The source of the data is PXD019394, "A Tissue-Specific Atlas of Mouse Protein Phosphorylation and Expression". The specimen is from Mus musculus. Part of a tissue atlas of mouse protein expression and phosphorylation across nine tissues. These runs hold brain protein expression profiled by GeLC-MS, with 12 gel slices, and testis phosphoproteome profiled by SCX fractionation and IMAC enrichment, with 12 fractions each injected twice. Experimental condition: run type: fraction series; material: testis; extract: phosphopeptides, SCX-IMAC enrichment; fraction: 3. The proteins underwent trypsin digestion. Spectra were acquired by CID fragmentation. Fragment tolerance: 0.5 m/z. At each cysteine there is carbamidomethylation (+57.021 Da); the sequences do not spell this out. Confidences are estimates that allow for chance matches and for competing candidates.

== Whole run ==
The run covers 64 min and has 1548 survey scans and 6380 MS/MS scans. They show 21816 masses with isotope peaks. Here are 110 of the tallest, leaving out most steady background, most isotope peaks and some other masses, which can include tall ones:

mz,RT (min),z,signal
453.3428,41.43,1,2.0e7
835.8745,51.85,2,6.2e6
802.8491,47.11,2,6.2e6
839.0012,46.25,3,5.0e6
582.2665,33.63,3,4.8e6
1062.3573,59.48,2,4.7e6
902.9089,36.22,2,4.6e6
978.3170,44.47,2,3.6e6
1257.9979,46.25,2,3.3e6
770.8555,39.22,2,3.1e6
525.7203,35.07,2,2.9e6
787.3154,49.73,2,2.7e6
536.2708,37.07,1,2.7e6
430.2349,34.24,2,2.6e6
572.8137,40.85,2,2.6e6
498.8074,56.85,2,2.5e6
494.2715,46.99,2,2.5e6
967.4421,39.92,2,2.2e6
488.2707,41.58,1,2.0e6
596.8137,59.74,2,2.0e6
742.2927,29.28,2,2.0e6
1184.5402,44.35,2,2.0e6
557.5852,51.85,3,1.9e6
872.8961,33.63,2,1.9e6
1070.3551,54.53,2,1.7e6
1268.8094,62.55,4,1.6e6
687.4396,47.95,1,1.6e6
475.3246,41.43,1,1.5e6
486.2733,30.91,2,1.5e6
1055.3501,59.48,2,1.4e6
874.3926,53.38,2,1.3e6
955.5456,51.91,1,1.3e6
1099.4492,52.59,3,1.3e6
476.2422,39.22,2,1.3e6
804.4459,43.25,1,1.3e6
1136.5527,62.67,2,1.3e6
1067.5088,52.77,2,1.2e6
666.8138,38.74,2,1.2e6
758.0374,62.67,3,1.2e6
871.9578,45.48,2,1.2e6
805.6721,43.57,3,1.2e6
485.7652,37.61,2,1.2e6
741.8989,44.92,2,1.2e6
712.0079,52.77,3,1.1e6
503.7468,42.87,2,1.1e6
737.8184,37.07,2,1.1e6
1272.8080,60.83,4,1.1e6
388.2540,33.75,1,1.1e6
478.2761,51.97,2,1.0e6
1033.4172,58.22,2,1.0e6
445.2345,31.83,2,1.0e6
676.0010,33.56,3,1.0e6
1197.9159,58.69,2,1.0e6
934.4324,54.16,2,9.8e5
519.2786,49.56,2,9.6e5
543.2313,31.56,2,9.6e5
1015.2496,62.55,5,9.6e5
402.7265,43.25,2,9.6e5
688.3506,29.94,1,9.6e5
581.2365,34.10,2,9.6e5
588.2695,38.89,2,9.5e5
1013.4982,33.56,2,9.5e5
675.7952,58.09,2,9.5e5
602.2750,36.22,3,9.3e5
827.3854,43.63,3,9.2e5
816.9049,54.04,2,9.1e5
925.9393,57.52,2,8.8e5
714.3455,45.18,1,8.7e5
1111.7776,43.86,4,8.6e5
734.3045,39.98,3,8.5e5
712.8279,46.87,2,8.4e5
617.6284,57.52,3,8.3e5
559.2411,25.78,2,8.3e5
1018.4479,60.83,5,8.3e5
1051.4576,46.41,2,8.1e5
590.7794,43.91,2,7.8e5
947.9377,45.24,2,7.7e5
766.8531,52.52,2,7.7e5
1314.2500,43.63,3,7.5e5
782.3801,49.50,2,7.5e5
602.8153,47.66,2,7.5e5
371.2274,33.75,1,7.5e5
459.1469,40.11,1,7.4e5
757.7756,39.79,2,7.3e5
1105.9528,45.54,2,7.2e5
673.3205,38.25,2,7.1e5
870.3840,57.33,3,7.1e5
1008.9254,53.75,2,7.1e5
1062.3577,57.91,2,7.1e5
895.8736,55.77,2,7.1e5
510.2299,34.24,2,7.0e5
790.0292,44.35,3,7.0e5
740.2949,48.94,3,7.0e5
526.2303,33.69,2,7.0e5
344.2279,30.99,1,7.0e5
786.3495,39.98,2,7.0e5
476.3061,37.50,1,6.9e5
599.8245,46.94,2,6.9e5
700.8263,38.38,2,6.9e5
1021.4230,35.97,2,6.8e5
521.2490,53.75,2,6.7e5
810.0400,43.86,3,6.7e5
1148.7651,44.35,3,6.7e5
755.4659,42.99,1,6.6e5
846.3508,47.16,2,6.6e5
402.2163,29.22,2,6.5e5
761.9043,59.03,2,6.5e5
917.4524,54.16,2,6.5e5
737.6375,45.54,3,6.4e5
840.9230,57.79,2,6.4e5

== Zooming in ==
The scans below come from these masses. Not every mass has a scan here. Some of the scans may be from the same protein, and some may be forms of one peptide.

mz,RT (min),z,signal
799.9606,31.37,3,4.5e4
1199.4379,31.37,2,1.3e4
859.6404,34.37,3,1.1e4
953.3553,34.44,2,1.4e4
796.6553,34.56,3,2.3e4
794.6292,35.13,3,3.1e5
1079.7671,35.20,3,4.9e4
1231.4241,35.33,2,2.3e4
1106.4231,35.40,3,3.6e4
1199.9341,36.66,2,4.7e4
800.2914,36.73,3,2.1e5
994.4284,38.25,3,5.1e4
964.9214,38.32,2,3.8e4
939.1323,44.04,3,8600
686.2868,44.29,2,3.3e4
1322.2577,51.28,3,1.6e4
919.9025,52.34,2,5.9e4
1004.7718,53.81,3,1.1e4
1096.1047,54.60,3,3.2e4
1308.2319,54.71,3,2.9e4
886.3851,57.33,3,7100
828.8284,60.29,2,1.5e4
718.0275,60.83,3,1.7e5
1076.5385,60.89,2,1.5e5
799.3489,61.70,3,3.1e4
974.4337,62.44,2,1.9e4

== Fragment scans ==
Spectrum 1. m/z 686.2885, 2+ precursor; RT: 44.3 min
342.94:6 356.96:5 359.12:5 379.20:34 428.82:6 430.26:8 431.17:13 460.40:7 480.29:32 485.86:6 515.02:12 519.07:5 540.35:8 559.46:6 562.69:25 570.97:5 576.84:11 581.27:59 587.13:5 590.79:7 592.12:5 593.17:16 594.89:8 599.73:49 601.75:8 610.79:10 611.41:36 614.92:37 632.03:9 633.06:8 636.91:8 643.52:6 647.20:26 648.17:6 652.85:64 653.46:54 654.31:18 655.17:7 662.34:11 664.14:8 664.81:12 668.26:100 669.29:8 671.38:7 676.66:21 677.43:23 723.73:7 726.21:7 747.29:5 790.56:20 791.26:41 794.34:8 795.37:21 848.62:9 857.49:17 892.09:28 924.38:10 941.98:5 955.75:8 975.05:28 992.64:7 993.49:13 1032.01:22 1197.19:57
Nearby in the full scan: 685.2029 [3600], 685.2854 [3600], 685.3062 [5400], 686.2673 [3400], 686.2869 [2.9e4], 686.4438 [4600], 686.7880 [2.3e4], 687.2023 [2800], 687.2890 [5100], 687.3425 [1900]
Explained peaks: 379.20 -> y_3, 480.29 -> y_4, 581.27 -> y_5, 795.37 -> y_7, 924.38 -> y_8, 599.73 -> y_10++, 791.26 -> b_6, 993.49 -> b_8, 662.34 -> y_6-H2O, 431.17 -> b_3-NH3, 664.14 -> a_5, 677.43 -> prec-H2O++
Possible peptides: {"[+42.0106]-MNCEDVTTGFR": 0.99}
Source protein: Testis expressed 13B (Tex13b, Q99MW5)

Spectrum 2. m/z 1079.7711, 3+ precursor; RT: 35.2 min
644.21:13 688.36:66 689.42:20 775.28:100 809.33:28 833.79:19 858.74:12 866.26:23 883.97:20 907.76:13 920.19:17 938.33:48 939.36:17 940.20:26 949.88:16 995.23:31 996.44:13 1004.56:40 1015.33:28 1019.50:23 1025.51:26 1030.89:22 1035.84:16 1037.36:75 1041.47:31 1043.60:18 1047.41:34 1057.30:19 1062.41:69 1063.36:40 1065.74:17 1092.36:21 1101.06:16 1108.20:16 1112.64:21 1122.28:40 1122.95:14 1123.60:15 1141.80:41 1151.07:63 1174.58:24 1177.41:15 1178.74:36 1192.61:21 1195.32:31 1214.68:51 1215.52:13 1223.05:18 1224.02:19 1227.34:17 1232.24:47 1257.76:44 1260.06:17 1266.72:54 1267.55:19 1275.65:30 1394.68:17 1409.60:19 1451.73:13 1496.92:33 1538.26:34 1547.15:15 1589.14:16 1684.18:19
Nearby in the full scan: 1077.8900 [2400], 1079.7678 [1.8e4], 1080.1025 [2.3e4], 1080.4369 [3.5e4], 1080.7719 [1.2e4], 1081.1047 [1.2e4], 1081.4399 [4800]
Explained peaks: 688.36 -> y_7, 775.28 -> y_8, 938.33 -> y_9, 1037.36 -> y_10, 1195.32 -> y_12, 1122.28 -> y_21++, 866.26 -> b_7, 995.23 -> b_8, 1065.74 -> b_18++, 1101.06 -> b_19++, 1232.24 -> b_21++, 1275.65 -> b_22++, 1019.50 -> y_10-H2O, 1223.05 -> b_21-H2O++, 1496.92 -> b_28-H3PO4++, 1177.41 -> y_22-H2O++ or y_12-H2O, 1047.41 -> prec-H3PO4+++, 689.42 -> y_7 iso1, 939.36 -> y_9 iso1
Possible peptides: {"NNPES[+79.9663]DEETNTDEETEQSAVYSPSANTAK": 0.80}
Source protein: Serine/threonine-protein kinase 33 (Stk33, Q924X7), if the peptide is right

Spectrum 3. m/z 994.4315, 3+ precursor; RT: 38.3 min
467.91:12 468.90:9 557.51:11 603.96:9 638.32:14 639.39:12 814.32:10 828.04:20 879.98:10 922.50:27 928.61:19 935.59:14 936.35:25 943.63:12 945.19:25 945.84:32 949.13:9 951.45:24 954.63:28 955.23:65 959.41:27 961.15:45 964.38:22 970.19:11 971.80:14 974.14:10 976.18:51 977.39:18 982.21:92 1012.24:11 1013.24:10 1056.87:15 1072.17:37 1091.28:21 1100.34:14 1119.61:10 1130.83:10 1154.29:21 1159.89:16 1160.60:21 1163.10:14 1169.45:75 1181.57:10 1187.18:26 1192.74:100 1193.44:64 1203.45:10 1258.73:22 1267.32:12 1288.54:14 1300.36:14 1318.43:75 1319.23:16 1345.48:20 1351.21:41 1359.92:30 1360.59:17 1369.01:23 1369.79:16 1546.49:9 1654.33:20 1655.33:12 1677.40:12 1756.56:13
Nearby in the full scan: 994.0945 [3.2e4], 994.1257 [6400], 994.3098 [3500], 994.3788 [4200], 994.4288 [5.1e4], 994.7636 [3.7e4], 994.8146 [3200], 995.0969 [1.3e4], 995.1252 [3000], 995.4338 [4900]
Explained peaks: 955.23 -> y_18++, 1072.17 -> b_10, 1187.18 -> b_11, 982.21 -> b_19++, 1159.89 -> b_22++, 1203.45 -> b_23++, 1318.43 -> b_25++, 1369.01 -> b_26++, 945.84 -> y_18-H2O++, 1056.87 -> b_20-H2O++, 1154.29 -> b_23-H3PO4++, 1258.73 -> b_24-H2O++, 1359.92 -> b_26-H2O++, 1100.34 -> b_21-H2O++ or y_10-H2O, 961.15 -> prec-H3PO4+++
Possible peptides: {"TDLTQGDEVIDTTSEAGETS[+79.9663]STSETTPK at M+1": 0.20, "TDLTQGDEVIDTTSEAGETSS[+79.9663]TSETTPK at M+1": 0.15, "TDLTQGDEVIDTTS[+79.9663]EAGETSSTSETTPK at M+1": 0.10, "TDLTQGDEVIDTT[+79.9663]SEAGETSSTSETTPK at M+1": 0.05}
Source protein: E3 SUMO-protein ligase RanBP2 (Ranbp2, Q9ERU9), if the peptide is right

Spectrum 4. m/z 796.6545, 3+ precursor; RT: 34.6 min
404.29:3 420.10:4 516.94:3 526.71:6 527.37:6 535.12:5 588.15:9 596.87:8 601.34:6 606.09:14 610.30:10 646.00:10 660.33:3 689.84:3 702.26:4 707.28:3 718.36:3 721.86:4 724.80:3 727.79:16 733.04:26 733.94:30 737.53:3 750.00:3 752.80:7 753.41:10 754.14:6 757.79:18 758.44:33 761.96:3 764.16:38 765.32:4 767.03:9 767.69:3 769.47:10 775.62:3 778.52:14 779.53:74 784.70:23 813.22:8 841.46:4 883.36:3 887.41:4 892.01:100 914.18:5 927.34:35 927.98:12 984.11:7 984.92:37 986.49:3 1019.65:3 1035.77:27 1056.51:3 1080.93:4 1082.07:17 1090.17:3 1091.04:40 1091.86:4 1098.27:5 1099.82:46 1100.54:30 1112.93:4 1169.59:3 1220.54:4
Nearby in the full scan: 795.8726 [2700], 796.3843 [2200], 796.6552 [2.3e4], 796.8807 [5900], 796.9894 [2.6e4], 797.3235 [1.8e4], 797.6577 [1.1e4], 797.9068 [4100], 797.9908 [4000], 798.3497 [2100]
Explained peaks: 610.30 -> y_10++, 646.00 -> y_11++, 702.26 -> y_12++, 779.53 -> y_14++, 892.01 -> y_16++, 927.34 -> y_17++, 984.92 -> y_18++, 1035.77 -> y_19++, 1099.82 -> y_20++, 420.10 -> b_3, 535.12 -> b_4, 606.09 -> b_5, 1098.27 -> b_10, 986.49 -> y_19-H3PO4++, 516.94 -> b_4-H2O, 813.22 -> b_7-H2O, 769.47 -> b_15-H3PO4++, 764.16 -> prec-H3PO4+++
Possible peptides: {"[+42.0106]-M[+15.9949]ETDAPQPGLAS[+79.9663]PDSPHDPCK": 0.95}
Source protein: RNA-binding protein Musashi homolog 1 (Msi1, Q61474)

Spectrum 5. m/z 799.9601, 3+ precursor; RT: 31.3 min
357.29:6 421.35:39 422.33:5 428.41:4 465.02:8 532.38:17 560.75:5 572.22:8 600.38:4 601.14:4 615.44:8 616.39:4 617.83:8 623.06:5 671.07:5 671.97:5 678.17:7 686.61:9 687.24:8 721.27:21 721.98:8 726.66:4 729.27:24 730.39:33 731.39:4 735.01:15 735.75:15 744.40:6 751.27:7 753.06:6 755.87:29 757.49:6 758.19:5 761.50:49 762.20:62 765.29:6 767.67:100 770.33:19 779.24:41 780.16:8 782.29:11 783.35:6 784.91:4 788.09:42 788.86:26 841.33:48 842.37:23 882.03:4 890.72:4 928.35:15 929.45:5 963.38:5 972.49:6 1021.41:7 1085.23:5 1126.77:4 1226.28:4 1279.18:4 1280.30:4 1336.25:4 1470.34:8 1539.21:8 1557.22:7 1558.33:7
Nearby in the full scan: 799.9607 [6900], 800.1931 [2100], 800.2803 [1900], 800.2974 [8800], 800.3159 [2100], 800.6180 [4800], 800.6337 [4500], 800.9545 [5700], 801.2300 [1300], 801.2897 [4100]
Explained peaks: 357.29 -> y_3, 600.38 -> y_6, 687.24 -> y_7, 841.33 -> y_9, 421.35 -> y_9++, 465.02 -> y_10++, 882.03 -> y_17++, 1226.28 -> b_10, 1470.34 -> b_12, 735.75 -> b_12++, 1557.22 -> b_13, 779.24 -> b_13++, 735.01 -> y_15-H2O++, 617.83 -> b_5-H2O, 686.61 -> b_12-H3PO4++, 726.66 -> b_12-H2O++, 730.39 -> b_13-H3PO4++, 770.33 -> b_13-H2O++, 890.72 -> b_16-H2O++, 972.49 -> b_19-H3PO4++, 928.35 -> y_10 or b_17++, 767.67 -> prec-H3PO4+++, 842.37 -> y_9 iso1, 1558.33 -> b_13 iso1
Possible peptides: {"S[+79.9663]GS[+79.9663]EDEM[+15.9949]KDADESPGSGDAPLK": 0.99}
Source protein: Calmegin (Clgn, P52194)

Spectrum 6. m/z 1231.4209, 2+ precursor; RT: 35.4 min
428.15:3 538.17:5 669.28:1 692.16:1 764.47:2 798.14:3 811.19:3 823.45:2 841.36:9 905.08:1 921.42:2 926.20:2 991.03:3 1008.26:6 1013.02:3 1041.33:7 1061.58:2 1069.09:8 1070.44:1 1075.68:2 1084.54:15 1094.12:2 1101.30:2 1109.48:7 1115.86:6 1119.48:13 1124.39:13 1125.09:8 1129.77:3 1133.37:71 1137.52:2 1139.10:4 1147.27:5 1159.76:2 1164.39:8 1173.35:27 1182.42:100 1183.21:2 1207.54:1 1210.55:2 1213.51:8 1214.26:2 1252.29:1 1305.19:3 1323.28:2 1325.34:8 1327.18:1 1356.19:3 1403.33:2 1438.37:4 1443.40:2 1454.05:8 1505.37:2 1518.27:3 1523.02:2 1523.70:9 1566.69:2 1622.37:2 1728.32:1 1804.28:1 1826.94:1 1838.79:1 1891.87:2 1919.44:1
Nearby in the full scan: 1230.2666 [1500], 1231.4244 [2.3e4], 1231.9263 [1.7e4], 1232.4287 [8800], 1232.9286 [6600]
Explained peaks: 428.15 -> y_4, 841.36 -> y_9, 1008.26 -> y_10, 1137.52 -> y_11, 1323.28 -> y_13, 1438.37 -> y_14, 1119.48 -> y_20++, 1139.10 -> b_9, 1325.34 -> b_11, 1454.05 -> b_12, 1919.44 -> b_17, 823.45 -> y_9-H2O, 538.17 -> b_5-H3PO4, 798.14 -> b_7-H3PO4, 926.20 -> b_8-H3PO4, 1041.33 -> b_9-H3PO4, 1356.19 -> b_12-H3PO4, 1523.02 -> b_13-H3PO4, 1109.48 -> b_21-H3PO4++, 1182.42 -> prec-H3PO4++
Possible peptides: {"S[+79.9663]GS[+79.9663]EDEMKDADES[+79.9663]PGSGDAPLK": 0.50, "S[+79.9663]GS[+79.9663]EDEMKDADESPGS[+79.9663]GDAPLK": 0.40}
Source protein: Calmegin (Clgn, P52194)

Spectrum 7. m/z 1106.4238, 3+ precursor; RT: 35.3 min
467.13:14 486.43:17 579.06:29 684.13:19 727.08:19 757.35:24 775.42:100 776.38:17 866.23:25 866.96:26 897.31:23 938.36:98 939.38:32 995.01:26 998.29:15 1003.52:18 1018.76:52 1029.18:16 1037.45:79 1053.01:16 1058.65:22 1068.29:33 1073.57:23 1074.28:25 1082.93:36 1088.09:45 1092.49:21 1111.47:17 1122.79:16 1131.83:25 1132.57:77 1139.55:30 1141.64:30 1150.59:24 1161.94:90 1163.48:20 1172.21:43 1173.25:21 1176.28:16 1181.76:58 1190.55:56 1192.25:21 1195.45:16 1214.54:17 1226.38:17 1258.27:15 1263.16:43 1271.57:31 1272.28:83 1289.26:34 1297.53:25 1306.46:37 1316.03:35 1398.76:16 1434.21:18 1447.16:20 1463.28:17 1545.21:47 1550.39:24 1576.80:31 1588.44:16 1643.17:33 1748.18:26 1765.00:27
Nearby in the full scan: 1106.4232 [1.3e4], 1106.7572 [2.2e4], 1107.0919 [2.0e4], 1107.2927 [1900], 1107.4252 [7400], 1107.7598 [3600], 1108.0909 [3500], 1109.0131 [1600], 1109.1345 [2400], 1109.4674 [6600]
Explained peaks: 775.42 -> y_8, 938.36 -> y_9, 1037.45 -> y_10, 1195.45 -> y_12, 727.08 -> y_14++, 1111.47 -> y_20++, 1161.94 -> y_21++, 1226.38 -> y_22++, 1545.21 -> y_27++, 866.23 -> b_7, 1190.55 -> b_20++, 1272.28 -> b_21++, 1550.39 -> b_27++, 757.35 -> y_8-H2O, 1192.25 -> b_10-H2O, 1053.01 -> b_17-H2O++, 1131.83 -> b_19-H2O++, 1141.64 -> b_20-H3PO4++, 1263.16 -> b_21-H2O++, 1306.46 -> b_22-H2O++, 1434.21 -> b_25-H2O++, 897.31 -> b_8-H3PO4 or y_17-H2O++, 998.29 -> b_9-H3PO4 or b_16++, 776.38 -> y_8 iso1, 939.38 -> y_9 iso1
Possible peptides: {"NNPES[+79.9663]DEETNT[+79.9663]DEETEQSAVYSPSANTAK": 0.35, "NNPES[+79.9663]DEETNTDEET[+79.9663]EQSAVYSPSANTAK": 0.20, "NNPES[+79.9663]DEETNTDEETEQS[+79.9663]AVYSPSANTAK": 0.20, "NNPES[+79.9663]DEET[+79.9663]NTDEETEQSAVYSPSANTAK": 0.15}
Source protein: Serine/threonine-protein kinase 33 (Stk33, Q924X7)

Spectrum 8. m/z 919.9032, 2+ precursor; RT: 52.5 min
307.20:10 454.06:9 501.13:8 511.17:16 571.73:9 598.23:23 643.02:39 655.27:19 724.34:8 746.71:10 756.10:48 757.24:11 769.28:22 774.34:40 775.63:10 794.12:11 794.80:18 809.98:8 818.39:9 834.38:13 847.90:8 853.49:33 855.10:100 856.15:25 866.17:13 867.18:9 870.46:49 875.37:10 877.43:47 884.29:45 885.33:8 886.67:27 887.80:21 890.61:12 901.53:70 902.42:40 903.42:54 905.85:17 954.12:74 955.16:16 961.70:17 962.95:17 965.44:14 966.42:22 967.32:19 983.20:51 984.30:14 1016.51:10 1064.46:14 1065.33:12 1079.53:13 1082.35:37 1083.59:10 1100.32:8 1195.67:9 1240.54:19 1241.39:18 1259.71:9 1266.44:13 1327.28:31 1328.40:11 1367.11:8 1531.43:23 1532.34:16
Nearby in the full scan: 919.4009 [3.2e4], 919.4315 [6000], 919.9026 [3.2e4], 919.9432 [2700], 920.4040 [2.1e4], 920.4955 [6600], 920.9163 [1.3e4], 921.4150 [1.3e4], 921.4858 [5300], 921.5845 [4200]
Explained peaks: 307.20 -> y_2, 454.06 -> y_3, 511.17 -> y_4, 598.23 -> y_5, 655.27 -> y_6, 769.28 -> y_7, 884.29 -> y_8, 983.20 -> y_9, 1082.35 -> y_10, 1266.44 -> y_12, 1064.46 -> y_10-H2O, 885.33 -> y_8 iso1, 984.30 -> y_9 iso1
Possible peptides: {"[+43.0058]-DDDIAALVVDNGSGM[+15.9949]CK": 0.85}
Source protein: Actin, cytoplasmic 1 (Actb, P60710)

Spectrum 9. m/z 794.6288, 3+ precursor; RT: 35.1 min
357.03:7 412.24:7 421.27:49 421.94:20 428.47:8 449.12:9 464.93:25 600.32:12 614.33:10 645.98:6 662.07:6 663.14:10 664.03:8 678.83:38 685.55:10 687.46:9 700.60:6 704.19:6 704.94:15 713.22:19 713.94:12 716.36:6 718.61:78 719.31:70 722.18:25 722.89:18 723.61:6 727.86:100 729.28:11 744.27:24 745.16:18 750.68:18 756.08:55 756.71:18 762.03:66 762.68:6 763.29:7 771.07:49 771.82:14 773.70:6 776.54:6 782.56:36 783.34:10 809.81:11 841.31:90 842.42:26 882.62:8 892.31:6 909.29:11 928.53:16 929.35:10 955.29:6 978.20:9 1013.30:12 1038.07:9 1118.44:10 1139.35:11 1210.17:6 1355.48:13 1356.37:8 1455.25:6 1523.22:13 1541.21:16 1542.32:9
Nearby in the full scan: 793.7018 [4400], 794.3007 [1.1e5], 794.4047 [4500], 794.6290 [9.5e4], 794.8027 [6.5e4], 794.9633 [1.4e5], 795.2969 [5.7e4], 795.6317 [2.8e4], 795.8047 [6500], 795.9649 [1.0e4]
Relative to scan 5, this peptide measures about 15.99 Da lighter. Shared peaks include that scan's y_3, y_6, y_9, y_9++ and y_10++. Shifted by that mass, divided by the ion's charge: scan 5's b_10 to 1210.17, b_12++ to 727.86, b_13 to 1541.21, b_13++ to 771.07.
Explained peaks: 357.03 -> y_3, 600.32 -> y_6, 744.27 -> y_8, 841.31 -> y_9, 421.27 -> y_9++, 464.93 -> y_10++, 809.81 -> y_16++, 1139.35 -> b_9, 1210.17 -> b_10, 663.14 -> b_11++, 727.86 -> b_12++, 1541.21 -> b_13, 771.07 -> b_13++, 978.20 -> b_18++, 1118.44 -> b_21++, 614.33 -> b_11-H3PO4++, 678.83 -> b_12-H3PO4++, 718.61 -> b_12-H2O++, 722.18 -> b_13-H3PO4++, 882.62 -> b_16-H2O++, 687.46 -> y_7 or y_20-H3PO4+++, 928.53 -> y_10 or b_18-H3PO4++, 1013.30 -> b_19++ or b_20-H3PO4++, 762.03 -> prec-H3PO4+++, 842.42 -> y_9 iso1, 1542.32 -> b_13 iso1
Possible peptides: {"S[+79.9663]GS[+79.9663]EDEMKDADESPGSGDAPLK": 0.99}
Source protein: Calmegin (Clgn, P52194)

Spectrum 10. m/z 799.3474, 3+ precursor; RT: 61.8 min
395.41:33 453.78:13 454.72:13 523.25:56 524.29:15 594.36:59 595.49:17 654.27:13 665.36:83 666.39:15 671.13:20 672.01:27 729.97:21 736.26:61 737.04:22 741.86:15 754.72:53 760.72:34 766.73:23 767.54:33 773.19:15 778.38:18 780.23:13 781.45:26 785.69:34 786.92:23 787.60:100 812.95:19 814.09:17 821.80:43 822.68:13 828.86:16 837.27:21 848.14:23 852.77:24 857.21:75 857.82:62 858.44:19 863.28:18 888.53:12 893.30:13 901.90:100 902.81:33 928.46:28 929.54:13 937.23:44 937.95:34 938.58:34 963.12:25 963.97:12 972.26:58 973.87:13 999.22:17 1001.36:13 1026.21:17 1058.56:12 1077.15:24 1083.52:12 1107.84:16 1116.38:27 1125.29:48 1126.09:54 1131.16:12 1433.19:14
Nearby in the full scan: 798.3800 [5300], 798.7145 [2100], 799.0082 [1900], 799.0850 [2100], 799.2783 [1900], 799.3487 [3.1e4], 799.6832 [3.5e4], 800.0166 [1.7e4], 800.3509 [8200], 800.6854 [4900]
Explained peaks: 395.41 -> y_3, 523.25 -> y_4, 594.36 -> y_5, 665.36 -> y_6, 736.26 -> y_7, 837.27 -> y_8, 938.58 -> y_9, 863.28 -> y_17++, 972.26 -> y_19++, 729.97 -> b_15++, 780.23 -> b_16++, 901.90 -> b_19++, 937.23 -> b_20++, 1125.29 -> b_23++, 963.12 -> y_19-H2O++, 654.27 -> b_7-H2O, 821.80 -> b_17-H2O++, 852.77 -> b_19-H3PO4++, 888.53 -> b_20-H3PO4++, 1026.21 -> b_22-H3PO4++, 928.46 -> y_18++ or b_20-H2O++, 1001.36 -> b_10 or b_21++, 766.73 -> prec-H3PO4+++, 524.29 -> y_4 iso1, 595.49 -> y_5 iso1, 666.39 -> y_6 iso1
Possible peptides: {"SGS[+79.9663]AASMAEEEASAVTTAAAQFTK": 0.50, "S[+79.9663]GSAASMAEEEASAVTTAAAQFTK": 0.30, "SGSAAS[+79.9663]MAEEEASAVTTAAAQFTK": 0.10}
Source protein: Chromodomain-helicase-DNA-binding protein 8 (Chd8, Q09XV5)

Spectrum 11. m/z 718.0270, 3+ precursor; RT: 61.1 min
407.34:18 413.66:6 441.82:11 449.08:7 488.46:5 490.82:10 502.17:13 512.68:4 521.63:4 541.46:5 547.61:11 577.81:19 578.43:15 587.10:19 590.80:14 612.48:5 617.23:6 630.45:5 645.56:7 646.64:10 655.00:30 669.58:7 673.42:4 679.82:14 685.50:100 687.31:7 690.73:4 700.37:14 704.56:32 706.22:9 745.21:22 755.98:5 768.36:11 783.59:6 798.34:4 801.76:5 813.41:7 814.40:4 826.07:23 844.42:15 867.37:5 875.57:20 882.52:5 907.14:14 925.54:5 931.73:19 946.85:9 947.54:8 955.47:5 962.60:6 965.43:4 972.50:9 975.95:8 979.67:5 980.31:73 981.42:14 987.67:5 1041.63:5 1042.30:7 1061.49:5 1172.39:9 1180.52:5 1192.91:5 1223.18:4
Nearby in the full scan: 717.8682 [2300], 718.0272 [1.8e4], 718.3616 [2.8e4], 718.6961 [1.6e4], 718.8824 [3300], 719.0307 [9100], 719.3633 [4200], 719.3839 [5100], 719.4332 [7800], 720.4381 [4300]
Explained peaks: 813.41 -> y_7, 407.34 -> y_7++, 980.31 -> y_8, 490.82 -> y_8++, 547.61 -> y_9++, 1180.52 -> y_10, 590.80 -> y_10++, 655.00 -> y_11++, 704.56 -> y_12++, 768.36 -> y_13++, 502.17 -> b_4, 617.23 -> b_5, 745.21 -> b_6, 844.42 -> b_7, 972.50 -> b_8, 1172.39 -> b_10, 875.57 -> b_15++, 931.73 -> b_16++, 441.82 -> y_8-H3PO4++, 907.14 -> y_16-H3PO4++, 946.85 -> y_16-H2O++, 577.81 -> b_10-H2O++, 587.10 -> y_5 or b_10++, 685.50 -> prec-H3PO4+++, 814.40 -> y_7 iso1, 981.42 -> y_8 iso1
Possible peptides: {"IQFLDQVQSLS[+79.9663]PEALLDR": 0.98}
Source protein: Coiled-coil domain-containing protein 40 (Ccdc40, Q8BI79)

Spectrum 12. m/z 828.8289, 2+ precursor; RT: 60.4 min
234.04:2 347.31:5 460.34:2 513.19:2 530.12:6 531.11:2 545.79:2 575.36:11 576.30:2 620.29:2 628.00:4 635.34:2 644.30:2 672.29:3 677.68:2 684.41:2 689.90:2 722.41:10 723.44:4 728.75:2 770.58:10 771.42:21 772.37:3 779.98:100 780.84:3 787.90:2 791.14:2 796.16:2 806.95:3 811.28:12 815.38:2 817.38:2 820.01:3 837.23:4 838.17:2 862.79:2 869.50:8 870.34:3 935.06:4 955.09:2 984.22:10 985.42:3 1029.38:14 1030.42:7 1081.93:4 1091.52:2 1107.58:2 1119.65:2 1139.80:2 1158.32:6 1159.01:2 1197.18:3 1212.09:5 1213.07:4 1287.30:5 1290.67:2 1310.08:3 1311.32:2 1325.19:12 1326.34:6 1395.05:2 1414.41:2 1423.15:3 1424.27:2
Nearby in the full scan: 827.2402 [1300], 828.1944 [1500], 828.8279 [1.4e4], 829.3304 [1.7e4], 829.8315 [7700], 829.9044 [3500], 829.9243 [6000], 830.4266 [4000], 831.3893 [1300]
Explained peaks: 234.04 -> y_2, 347.31 -> y_3, 460.34 -> y_4, 575.36 -> y_5, 722.41 -> y_6, 869.50 -> y_7, 1029.38 -> y_8, 1158.32 -> y_9, 1287.30 -> y_10, 644.30 -> y_10++, 628.00 -> b_5, 787.90 -> b_6, 935.06 -> b_7, 1197.18 -> b_9, 530.12 -> b_5-H3PO4, 837.23 -> b_7-H3PO4, 984.22 -> b_8-H3PO4, 1325.19 -> b_11-H3PO4, 779.98 -> prec-H3PO4++, 531.11 -> b_5-H3PO4 iso1, 576.30 -> y_5 iso1, 723.44 -> y_6 iso1, 838.17 -> b_7-H3PO4 iso1, 870.34 -> y_7 iso1, 1030.42 -> y_8 iso1, 1326.34 -> b_11-H3PO4 iso1
Possible peptides: {"S[+79.9663]SDEECFFDLLSK": 0.60, "SS[+79.9663]DEECFFDLLSK": 0.40}
Source protein: G-protein-signaling modulator 1 (Gpsm1, Q6IR34)

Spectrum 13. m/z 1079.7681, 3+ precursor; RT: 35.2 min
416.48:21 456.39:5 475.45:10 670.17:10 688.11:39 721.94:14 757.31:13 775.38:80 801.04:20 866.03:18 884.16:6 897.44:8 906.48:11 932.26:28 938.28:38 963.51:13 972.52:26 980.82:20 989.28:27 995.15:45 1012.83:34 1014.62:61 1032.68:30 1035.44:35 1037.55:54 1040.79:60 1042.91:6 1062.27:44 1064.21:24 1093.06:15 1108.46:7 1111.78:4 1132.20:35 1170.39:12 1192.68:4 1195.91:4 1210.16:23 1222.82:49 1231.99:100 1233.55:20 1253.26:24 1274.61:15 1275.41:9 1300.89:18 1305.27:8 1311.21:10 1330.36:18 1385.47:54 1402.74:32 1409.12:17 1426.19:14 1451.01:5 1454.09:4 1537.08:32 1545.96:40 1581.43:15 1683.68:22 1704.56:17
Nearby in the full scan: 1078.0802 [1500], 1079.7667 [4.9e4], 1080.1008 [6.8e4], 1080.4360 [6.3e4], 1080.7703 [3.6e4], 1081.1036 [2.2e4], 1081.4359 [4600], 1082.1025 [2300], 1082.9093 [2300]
Explained peaks: 688.11 -> y_7, 775.38 -> y_8, 938.28 -> y_9, 1037.55 -> y_10, 1108.46 -> y_11, 906.48 -> y_17++, 1014.62 -> y_19++, 866.03 -> b_7, 995.15 -> b_8, 1210.16 -> b_10, 1311.21 -> b_11, 1426.19 -> b_12, 1231.99 -> b_21++, 1402.74 -> b_25++, 1545.96 -> b_28++, 670.17 -> y_7-H2O, 757.31 -> y_8-H2O, 884.16 -> b_15-H2O++, 1012.83 -> b_17-H2O++, 1222.82 -> b_21-H2O++, 1451.01 -> b_26-H2O++, 1537.08 -> b_28-H2O++
Possible peptides: {"NNPES[+79.9663]DEETNTDEETEQSAVYSPSANTAK": 0.80, "NNPESDEET[+79.9663]NTDEETEQSAVYSPSANTAK": 0.05}
Source protein: Serine/threonine-protein kinase 33 (Stk33, Q924X7)

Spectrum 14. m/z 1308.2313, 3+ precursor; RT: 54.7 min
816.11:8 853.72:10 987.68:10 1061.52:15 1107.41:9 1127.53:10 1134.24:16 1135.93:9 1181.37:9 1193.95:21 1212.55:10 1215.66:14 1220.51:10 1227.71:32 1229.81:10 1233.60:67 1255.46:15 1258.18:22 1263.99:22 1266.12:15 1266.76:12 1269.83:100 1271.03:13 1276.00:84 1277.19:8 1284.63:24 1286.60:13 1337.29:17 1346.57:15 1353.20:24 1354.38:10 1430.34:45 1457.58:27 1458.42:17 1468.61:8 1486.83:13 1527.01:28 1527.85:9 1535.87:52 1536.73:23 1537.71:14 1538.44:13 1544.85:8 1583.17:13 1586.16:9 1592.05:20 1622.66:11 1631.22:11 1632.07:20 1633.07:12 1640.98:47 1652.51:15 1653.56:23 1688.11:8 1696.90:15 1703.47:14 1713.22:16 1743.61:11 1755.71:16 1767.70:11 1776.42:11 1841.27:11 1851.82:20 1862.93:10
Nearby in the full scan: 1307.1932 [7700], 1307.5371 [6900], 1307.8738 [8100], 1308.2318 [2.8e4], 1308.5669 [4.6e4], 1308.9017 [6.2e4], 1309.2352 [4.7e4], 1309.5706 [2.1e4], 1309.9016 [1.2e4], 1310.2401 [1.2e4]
Explained peaks: 816.11 -> y_7, 1266.12 -> y_11, 1353.20 -> y_12, 1652.51 -> y_15, 1233.60 -> y_23++, 1486.83 -> y_27++, 1535.87 -> y_28++, 1592.05 -> y_29++, 1640.98 -> y_30++, 1457.58 -> b_13, 1430.34 -> b_27++, 1134.24 -> b_11-H3PO4, 1135.93 -> b_21++ or y_22-H3PO4++, 1276.00 -> prec-H3PO4+++, 1354.38 -> y_12 iso1, 1458.42 -> b_13 iso1
Possible peptides: {"NEGITQPLPDS[+79.9663]PKPMGTDQAIDALSSDFTCSS[+79.9663]PTGK": 0.60, "NEGITQPLPDS[+79.9663]PKPMGTDQAIDALSSDFTCS[+79.9663]SPTGK": 0.15, "NEGITQPLPDS[+79.9663]PKPMGTDQAIDALSSDFTCSSPT[+79.9663]GK": 0.05}
Source protein: Calpastatin (Cast, P51125), if the peptide is right

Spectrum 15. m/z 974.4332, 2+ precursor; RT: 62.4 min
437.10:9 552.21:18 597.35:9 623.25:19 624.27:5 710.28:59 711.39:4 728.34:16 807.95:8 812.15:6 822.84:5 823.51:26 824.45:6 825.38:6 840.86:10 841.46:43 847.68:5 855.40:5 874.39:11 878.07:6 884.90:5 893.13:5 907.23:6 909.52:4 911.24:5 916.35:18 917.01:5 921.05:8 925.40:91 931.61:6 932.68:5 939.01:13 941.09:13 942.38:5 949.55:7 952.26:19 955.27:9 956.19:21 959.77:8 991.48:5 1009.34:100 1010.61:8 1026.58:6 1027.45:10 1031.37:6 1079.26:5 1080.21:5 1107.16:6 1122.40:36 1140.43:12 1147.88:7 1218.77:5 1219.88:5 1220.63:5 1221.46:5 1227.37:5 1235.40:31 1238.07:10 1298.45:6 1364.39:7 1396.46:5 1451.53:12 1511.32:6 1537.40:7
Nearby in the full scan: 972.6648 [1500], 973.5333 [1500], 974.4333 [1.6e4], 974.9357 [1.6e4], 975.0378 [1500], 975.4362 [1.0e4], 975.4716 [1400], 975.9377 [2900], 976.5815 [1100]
Explained peaks: 437.10 -> y_3, 552.21 -> y_4, 623.25 -> y_5, 710.28 -> y_6, 823.51 -> y_7, 952.26 -> y_8, 1009.34 -> y_9, 1122.40 -> y_10, 1235.40 -> y_11, 1451.53 -> y_13, 874.39 -> y_15++, 1396.46 -> b_13, 825.38 -> y_15-H3PO4++, 728.34 -> b_7-H3PO4, 841.46 -> b_8-H3PO4, 1027.45 -> b_10-H3PO4, 1140.43 -> b_11-H3PO4, 1227.37 -> b_12-H3PO4, 1298.45 -> b_13-H3PO4, 911.24 -> a_8, 925.40 -> prec-H3PO4++, 624.27 -> y_5 iso1, 711.39 -> y_6 iso1, 824.45 -> y_7 iso1
Possible peptides: {"SLS[+79.9663]ESELIGELSADFDR": 0.75, "SLSES[+79.9663]ELIGELSADFDR": 0.15, "S[+79.9663]LSESELIGELSADFDR": 0.10}
Source protein: Calpastatin (Cast, P51125)

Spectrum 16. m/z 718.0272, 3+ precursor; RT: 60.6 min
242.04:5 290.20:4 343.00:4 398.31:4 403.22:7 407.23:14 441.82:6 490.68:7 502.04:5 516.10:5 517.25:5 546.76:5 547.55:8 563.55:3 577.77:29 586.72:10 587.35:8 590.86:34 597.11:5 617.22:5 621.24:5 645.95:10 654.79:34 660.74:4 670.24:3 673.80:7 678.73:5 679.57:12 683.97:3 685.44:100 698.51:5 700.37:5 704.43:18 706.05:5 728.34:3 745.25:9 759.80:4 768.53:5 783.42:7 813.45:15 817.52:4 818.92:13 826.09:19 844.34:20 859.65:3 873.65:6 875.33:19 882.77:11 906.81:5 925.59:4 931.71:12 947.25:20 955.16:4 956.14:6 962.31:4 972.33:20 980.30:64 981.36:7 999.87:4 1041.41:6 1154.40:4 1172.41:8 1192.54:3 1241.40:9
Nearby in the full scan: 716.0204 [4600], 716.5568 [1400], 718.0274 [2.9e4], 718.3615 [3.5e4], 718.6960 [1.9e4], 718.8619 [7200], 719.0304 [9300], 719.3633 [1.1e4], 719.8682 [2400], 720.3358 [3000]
Same precursor as scan 11. Recurring here: scan 11's y_7++, y_8, y_8++, y_9++, y_10++, y_11++, y_12++ and y_13++.
Explained peaks: 290.20 -> y_2, 403.22 -> y_3, 516.10 -> y_4, 587.35 -> y_5, 813.45 -> y_7, 407.23 -> y_7++, 980.30 -> y_8, 490.68 -> y_8++, 547.55 -> y_9++, 590.86 -> y_10++, 654.79 -> y_11++, 704.43 -> y_12++, 768.53 -> y_13++, 956.14 -> y_16++, 242.04 -> b_2, 502.04 -> b_4, 617.22 -> b_5, 745.25 -> b_6, 844.34 -> b_7, 972.33 -> b_8, 1172.41 -> b_10, 586.72 -> b_10++, 783.42 -> b_13++, 818.92 -> b_14++, 875.33 -> b_15++, 931.71 -> b_16++, 962.31 -> y_8-H2O, 441.82 -> y_8-H3PO4++, 645.95 -> y_11-H2O++, 906.81 -> y_16-H3PO4++, 728.34 -> b_6-NH3, 1041.41 -> b_9-H2O, 577.77 -> b_10-H2O++, 1241.40 -> b_11-H3PO4, 621.24 -> b_11-H3PO4++, 882.77 -> b_16-H3PO4++ or y_15++, 947.25 -> y_16-H2O++ or y_16-NH3++, 685.44 -> prec-H3PO4+++, 981.36 -> y_8 iso1
Possible peptides: {"IQFLDQVQSLS[+79.9663]PEALLDR": 0.99}
Source protein: Coiled-coil domain-containing protein 40 (Ccdc40, Q8BI79)

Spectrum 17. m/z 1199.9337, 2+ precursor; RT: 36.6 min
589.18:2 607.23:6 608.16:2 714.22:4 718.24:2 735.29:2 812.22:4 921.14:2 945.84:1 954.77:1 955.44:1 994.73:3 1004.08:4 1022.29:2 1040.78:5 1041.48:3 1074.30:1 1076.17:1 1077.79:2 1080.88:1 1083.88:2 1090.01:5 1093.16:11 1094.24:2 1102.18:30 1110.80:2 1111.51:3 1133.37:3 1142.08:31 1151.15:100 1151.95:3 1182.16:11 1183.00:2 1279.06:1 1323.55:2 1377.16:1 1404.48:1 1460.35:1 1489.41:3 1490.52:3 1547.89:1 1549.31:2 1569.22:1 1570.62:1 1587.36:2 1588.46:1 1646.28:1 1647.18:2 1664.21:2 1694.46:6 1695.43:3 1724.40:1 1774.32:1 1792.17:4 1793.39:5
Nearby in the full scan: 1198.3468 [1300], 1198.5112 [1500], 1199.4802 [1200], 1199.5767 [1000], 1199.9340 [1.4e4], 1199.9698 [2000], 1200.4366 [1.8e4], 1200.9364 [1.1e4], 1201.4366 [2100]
Explained peaks: 607.23 -> y_5, 1022.29 -> y_9, 1004.08 -> y_17++, 1090.01 -> y_19++, 812.22 -> b_7, 718.24 -> y_6-NH3, 1133.37 -> y_10-H2O, 1489.41 -> y_14-H3PO4, 1040.78 -> y_19-H3PO4++, 714.22 -> b_7-H3PO4, 1093.16 -> b_10-H3PO4, 1694.46 -> b_16-H3PO4, 1151.15 -> prec-H3PO4++, 608.16 -> y_5 iso1, 1094.24 -> b_10-H3PO4 iso1, 1695.43 -> b_16-H3PO4 iso1
Possible peptides: {"YGGDS[+79.9663]DHPS[+79.9663]DGETSVQPMMTK": 0.95}
Source protein: Microprocessor complex subunit DGCR8 (Dgcr8, Q9EQM6)

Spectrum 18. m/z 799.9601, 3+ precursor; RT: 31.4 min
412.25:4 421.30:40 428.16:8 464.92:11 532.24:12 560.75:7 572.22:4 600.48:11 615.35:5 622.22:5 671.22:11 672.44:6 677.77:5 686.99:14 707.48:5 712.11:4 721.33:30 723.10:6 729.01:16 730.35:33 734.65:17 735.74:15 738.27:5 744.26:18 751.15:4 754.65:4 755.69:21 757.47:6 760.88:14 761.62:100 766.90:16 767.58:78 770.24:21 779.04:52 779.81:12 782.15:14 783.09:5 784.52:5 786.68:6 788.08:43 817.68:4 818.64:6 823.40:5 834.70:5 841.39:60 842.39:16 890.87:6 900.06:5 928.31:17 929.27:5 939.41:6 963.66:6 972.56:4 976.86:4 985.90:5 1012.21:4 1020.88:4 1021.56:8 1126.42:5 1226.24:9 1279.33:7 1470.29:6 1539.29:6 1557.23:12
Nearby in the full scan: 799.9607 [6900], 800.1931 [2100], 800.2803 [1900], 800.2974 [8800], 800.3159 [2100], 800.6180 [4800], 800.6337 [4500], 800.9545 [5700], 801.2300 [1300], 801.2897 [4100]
Same precursor as scan 5 and at about the same time. Shared peaks include scan 5's b_10, b_12, b_13, b_13++, y_9, y_9++ and y_10++.
Explained peaks: 428.16 -> y_4, 744.26 -> y_8, 841.39 -> y_9, 421.30 -> y_9++, 464.92 -> y_10++, 939.41 -> y_18++, 1226.24 -> b_10, 671.22 -> b_11++, 1470.29 -> b_12, 1557.23 -> b_13, 779.04 -> b_13++, 985.90 -> b_18++, 1021.56 -> b_19++, 1126.42 -> b_21++, 823.40 -> y_9-H2O, 734.65 -> y_15-H2O++, 1539.29 -> b_13-H2O, 730.35 -> b_13-H3PO4++, 770.24 -> b_13-H2O++, 818.64 -> b_14-H2O++, 976.86 -> b_18-H2O++, 972.56 -> b_19-H3PO4++, 1020.88 -> b_20-H3PO4++, 686.99 -> b_12-H3PO4++ or y_7, 928.31 -> y_10 or b_17++, 767.58 -> prec-H3PO4+++, 842.39 -> y_9 iso1
Possible peptides: {"S[+79.9663]GS[+79.9663]EDEM[+15.9949]KDADESPGSGDAPLK": 0.99}
Source protein: Calmegin (Clgn, P52194)

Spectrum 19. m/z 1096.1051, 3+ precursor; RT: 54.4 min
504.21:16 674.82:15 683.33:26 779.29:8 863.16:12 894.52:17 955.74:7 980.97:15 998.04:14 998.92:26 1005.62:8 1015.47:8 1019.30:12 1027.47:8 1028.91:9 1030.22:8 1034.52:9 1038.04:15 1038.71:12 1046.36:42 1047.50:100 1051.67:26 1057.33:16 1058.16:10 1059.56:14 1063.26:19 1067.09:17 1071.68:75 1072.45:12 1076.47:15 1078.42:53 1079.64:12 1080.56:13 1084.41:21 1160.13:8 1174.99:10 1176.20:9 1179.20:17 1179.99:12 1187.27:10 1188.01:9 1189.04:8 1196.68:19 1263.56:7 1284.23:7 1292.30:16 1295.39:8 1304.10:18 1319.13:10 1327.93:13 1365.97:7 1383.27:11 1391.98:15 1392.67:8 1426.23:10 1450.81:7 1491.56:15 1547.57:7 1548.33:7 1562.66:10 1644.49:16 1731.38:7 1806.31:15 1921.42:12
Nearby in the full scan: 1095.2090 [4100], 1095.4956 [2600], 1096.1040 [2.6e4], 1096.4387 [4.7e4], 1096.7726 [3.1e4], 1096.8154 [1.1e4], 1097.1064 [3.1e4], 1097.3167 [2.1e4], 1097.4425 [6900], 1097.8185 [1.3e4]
Explained peaks: 504.21 -> y_4, 779.29 -> y_6, 1080.56 -> y_9, 683.33 -> y_12++, 1292.30 -> y_22++, 1365.97 -> y_23++, 863.16 -> b_7, 1019.30 -> b_9, 1179.20 -> b_10, 1921.42 -> b_16, 1196.68 -> b_21++, 1327.93 -> b_23++, 1391.98 -> b_24++, 1174.99 -> y_20-H2O++, 998.04 -> b_18-H3PO4++, 1188.01 -> b_21-H2O++, 1450.81 -> b_26-H3PO4++, 1547.57 -> b_27-H2O++
Possible peptides: {"LPPTFFCGVCS[+79.9663]DTDEDNGNGEDFQSELR": 0.75, "LPPTFFCGVCSDT[+79.9663]DEDNGNGEDFQSELR": 0.10}
Source protein: E3 SUMO-protein ligase RanBP2 (Ranbp2, Q9ERU9)

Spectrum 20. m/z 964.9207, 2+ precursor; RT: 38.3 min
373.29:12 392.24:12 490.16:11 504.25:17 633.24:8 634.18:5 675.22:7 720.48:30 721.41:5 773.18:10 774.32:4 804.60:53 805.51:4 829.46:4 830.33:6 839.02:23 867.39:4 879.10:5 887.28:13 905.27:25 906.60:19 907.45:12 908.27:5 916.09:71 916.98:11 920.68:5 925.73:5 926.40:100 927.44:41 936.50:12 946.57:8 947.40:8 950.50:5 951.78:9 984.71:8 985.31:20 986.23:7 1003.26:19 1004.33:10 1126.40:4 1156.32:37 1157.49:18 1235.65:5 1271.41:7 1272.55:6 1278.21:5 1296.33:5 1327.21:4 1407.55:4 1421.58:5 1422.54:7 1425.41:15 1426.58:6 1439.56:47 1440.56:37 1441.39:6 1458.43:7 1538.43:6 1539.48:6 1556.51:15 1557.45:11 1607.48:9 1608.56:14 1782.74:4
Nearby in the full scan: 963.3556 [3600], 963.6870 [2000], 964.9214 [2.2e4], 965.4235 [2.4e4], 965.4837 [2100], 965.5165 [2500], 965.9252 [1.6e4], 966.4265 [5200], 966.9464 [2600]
Explained peaks: 373.29 -> y_3, 504.25 -> y_4, 633.24 -> y_5, 829.46 -> y_7, 926.40 -> y_8, 1156.32 -> y_10, 1271.41 -> y_11, 1439.56 -> y_13, 720.48 -> y_13++, 1607.48 -> y_15, 804.60 -> y_15++, 936.50 -> y_17++, 490.16 -> b_5, 773.18 -> b_8, 1003.26 -> b_10, 1296.33 -> b_13, 1425.41 -> b_14, 1556.51 -> b_15, 1782.74 -> b_17, 1421.58 -> y_13-H2O, 1422.54 -> y_13-NH3, 839.02 -> y_16-H3PO4++, 887.28 -> y_17-H3PO4++, 392.24 -> b_5-H3PO4, 675.22 -> b_8-H3PO4, 905.27 -> b_10-H3PO4, 985.31 -> b_10-H2O, 1407.55 -> b_14-H2O, 1458.43 -> b_15-H3PO4, 1538.43 -> b_15-H2O, 916.09 -> prec-H3PO4++, 774.32 -> b_8 iso1, 927.44 -> y_8 iso1, 986.23 -> b_10-H2O iso1, 1004.33 -> b_10 iso1, 1157.49 -> y_10 iso1, 1272.55 -> y_11 iso1, 1426.58 -> b_14 iso1, 1440.56 -> y_13 iso1, 1557.45 -> b_15 iso1
Possible peptides: {"GPS[+79.9663]PAPADTEPPVEMPEK": 0.99}
Source protein: Telomere length regulation protein TEL2 homolog (mKIAA0683, Q6ZQ70)

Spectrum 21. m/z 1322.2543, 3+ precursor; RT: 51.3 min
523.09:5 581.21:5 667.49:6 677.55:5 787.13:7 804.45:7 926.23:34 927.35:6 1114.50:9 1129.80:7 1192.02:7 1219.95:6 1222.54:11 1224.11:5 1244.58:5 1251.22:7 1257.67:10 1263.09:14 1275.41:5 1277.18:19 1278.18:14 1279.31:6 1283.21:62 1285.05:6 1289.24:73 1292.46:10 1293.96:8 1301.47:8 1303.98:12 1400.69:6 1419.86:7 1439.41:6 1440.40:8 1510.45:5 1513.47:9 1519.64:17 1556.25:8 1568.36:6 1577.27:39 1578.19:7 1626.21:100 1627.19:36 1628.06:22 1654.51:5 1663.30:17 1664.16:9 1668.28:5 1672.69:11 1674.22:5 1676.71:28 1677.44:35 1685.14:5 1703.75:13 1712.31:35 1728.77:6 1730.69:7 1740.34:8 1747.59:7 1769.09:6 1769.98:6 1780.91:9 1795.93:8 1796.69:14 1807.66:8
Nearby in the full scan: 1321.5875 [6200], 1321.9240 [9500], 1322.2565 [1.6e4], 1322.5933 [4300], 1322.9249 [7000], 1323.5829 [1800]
Explained peaks: 926.23 -> y_8, 804.45 -> y_15++, 1400.69 -> y_25++, 1513.47 -> y_28++, 1626.21 -> y_30++, 1712.31 -> y_32++, 1769.09 -> y_33++, 1519.64 -> b_29++, 1293.96 -> y_24-H3PO4++, 1663.30 -> y_32-H3PO4++, 1780.91 -> b_18-H3PO4, 1129.80 -> b_22-H3PO4++, 1577.27 -> y_30-H3PO4++ or y_29++, 1676.71 -> y_31++ or y_16-H3PO4, 1289.24 -> prec-H3PO4+++, 927.35 -> y_8 iso1
Possible peptides: {"ELLALATPEPAGDCS[+79.9663]SVSRGPS[+79.9663]PAPADTEPPVEMPEK at M+2": 0.20, "ELLALATPEPAGDCSS[+79.9663]VSRGPS[+79.9663]PAPADTEPPVEMPEK at M+2": 0.20, "ELLALATPEPAGDCSSVSRGPS[+79.9663]PAPADT[+79.9663]EPPVEMPEK at M+2": 0.10, "ELLALATPEPAGDCS[+79.9663]SVSRGPSPAPADT[+79.9663]EPPVEMPEK at M+2": 0.10}
Source protein: Telomere length regulation protein TEL2 homolog (mKIAA0683, Q6ZQ70), if the peptide is right

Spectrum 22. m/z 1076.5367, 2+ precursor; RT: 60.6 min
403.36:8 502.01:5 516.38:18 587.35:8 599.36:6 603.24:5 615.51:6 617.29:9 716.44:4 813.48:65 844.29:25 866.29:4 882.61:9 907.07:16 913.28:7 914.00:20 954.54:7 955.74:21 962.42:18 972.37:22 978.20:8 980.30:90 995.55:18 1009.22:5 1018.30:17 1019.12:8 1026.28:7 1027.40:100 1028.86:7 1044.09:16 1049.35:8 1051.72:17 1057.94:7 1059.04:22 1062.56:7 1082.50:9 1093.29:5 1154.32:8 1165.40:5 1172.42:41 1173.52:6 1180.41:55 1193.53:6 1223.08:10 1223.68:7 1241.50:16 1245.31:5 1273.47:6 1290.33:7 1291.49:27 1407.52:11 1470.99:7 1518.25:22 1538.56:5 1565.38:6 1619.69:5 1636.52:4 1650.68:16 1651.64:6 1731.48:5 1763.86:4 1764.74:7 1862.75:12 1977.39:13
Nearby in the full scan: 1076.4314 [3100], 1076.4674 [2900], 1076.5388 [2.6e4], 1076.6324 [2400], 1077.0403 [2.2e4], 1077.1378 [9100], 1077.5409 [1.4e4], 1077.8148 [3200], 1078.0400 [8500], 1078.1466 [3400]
Same neutral mass as scan 11, in a different charge state and at about the same time. Recurring here: that scan's b_5, b_7, b_8, b_10, y_7, y_8 and y_10.
Explained peaks: 587.35 -> y_5, 716.44 -> y_6, 813.48 -> y_7, 980.30 -> y_8, 1093.29 -> y_9, 1180.41 -> y_10, 1407.52 -> y_12, 1650.68 -> y_14, 1763.86 -> y_15, 882.61 -> y_15++, 955.74 -> y_16++, 617.29 -> b_5, 844.29 -> b_7, 972.37 -> b_8, 1172.42 -> b_10, 1636.52 -> b_14, 1862.75 -> b_16, 995.55 -> y_9-H3PO4, 1082.50 -> y_10-H3PO4, 1290.33 -> y_11-H2O, 1291.49 -> y_11-NH3, 907.07 -> y_16-H3PO4++, 1241.50 -> b_11-H3PO4, 1538.56 -> b_14-H3PO4, 1619.69 -> b_14-NH3, 1764.74 -> b_16-H3PO4, 1027.40 -> prec-H3PO4++, 1173.52 -> b_10 iso1
Possible peptides: {"IQFLDQVQSLS[+79.9663]PEALLDR": 0.99}
Source protein: Coiled-coil domain-containing protein 40 (Ccdc40, Q8BI79)

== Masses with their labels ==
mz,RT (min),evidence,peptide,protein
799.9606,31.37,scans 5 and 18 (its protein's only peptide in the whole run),S[+79.9663]GS[+79.9663]EDEM[+15.9949]KDADESPGSGDAPLK,Clgn (rests on one peptide)
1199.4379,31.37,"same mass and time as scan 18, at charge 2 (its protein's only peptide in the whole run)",S[+79.9663]GS[+79.9663]EDEM[+15.9949]KDADESPGSGDAPLK,Clgn (rests on one peptide)
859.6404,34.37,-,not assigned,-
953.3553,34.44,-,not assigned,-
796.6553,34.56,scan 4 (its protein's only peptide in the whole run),[+42.0106]-M[+15.9949]ETDAPQPGLAS[+79.9663]PDSPHDPCK,Msi1 (rests on one peptide)
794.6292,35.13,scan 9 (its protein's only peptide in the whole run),S[+79.9663]GS[+79.9663]EDEMKDADESPGSGDAPLK,Clgn (rests on one peptide)
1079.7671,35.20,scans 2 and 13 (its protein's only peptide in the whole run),NNPES[+79.9663]DEETNTDEETEQSAVYSPSANTAK (uncertain),"Stk33, if the peptide is right (rests on one peptide)"
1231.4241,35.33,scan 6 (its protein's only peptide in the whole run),S[+79.9663]GS[+79.9663]EDEMKDADES[+79.9663]PGSGDAPLK (site uncertain),Clgn (rests on one peptide)
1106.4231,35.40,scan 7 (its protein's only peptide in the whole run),NNPES[+79.9663]DEETNT[+79.9663]DEETEQSAVYSPSANTAK (site uncertain),Stk33 (rests on one peptide)
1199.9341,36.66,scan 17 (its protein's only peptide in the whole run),YGGDS[+79.9663]DHPS[+79.9663]DGETSVQPMMTK,Dgcr8 (rests on one peptide)
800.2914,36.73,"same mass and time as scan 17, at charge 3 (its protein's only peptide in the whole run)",YGGDS[+79.9663]DHPS[+79.9663]DGETSVQPMMTK,Dgcr8 (rests on one peptide)
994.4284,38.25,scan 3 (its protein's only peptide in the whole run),TDLTQGDEVIDTTSEAGETS[+79.9663]STSETTPK at M+1 (only a guess),"Ranbp2, if the peptide is right (rests on one peptide)"
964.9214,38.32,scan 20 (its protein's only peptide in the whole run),GPS[+79.9663]PAPADTEPPVEMPEK,Telomere length regulation protein TEL2 homolog (Q6ZQ70) (rests on one peptide)
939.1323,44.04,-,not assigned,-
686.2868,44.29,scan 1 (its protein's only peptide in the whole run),[+42.0106]-MNCEDVTTGFR,Tex13b (rests on one peptide)
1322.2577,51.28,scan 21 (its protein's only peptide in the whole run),ELLALATPEPAGDCS[+79.9663]SVSRGPS[+79.9663]PAPADTEPPVEMPEK at M+2 (only a guess),"Telomere length regulation protein TEL2 homolog (Q6ZQ70), if the peptide is right (rests on one peptide)"
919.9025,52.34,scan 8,[+43.0058]-DDDIAALVVDNGSGM[+15.9949]CK,Actb
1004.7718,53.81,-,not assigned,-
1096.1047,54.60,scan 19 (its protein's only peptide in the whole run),LPPTFFCGVCS[+79.9663]DTDEDNGNGEDFQSELR (site uncertain),Ranbp2 (rests on one peptide)
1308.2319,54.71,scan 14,NEGITQPLPDS[+79.9663]PKPMGTDQAIDALSSDFTCSS[+79.9663]PTGK (uncertain),"Cast, if the peptide is right"
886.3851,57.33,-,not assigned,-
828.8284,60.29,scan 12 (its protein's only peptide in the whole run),S[+79.9663]SDEECFFDLLSK (site uncertain),Gpsm1 (rests on one peptide)
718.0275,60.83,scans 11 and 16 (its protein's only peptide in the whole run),IQFLDQVQSLS[+79.9663]PEALLDR,Ccdc40 (rests on one peptide)
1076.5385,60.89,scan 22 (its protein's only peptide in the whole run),IQFLDQVQSLS[+79.9663]PEALLDR,Ccdc40 (rests on one peptide)
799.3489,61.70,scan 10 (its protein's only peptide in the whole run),SGS[+79.9663]AASMAEEEASAVTTAAAQFTK (site uncertain),Chd8 (rests on one peptide)
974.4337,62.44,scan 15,SLS[+79.9663]ESELIGELSADFDR (site uncertain),Cast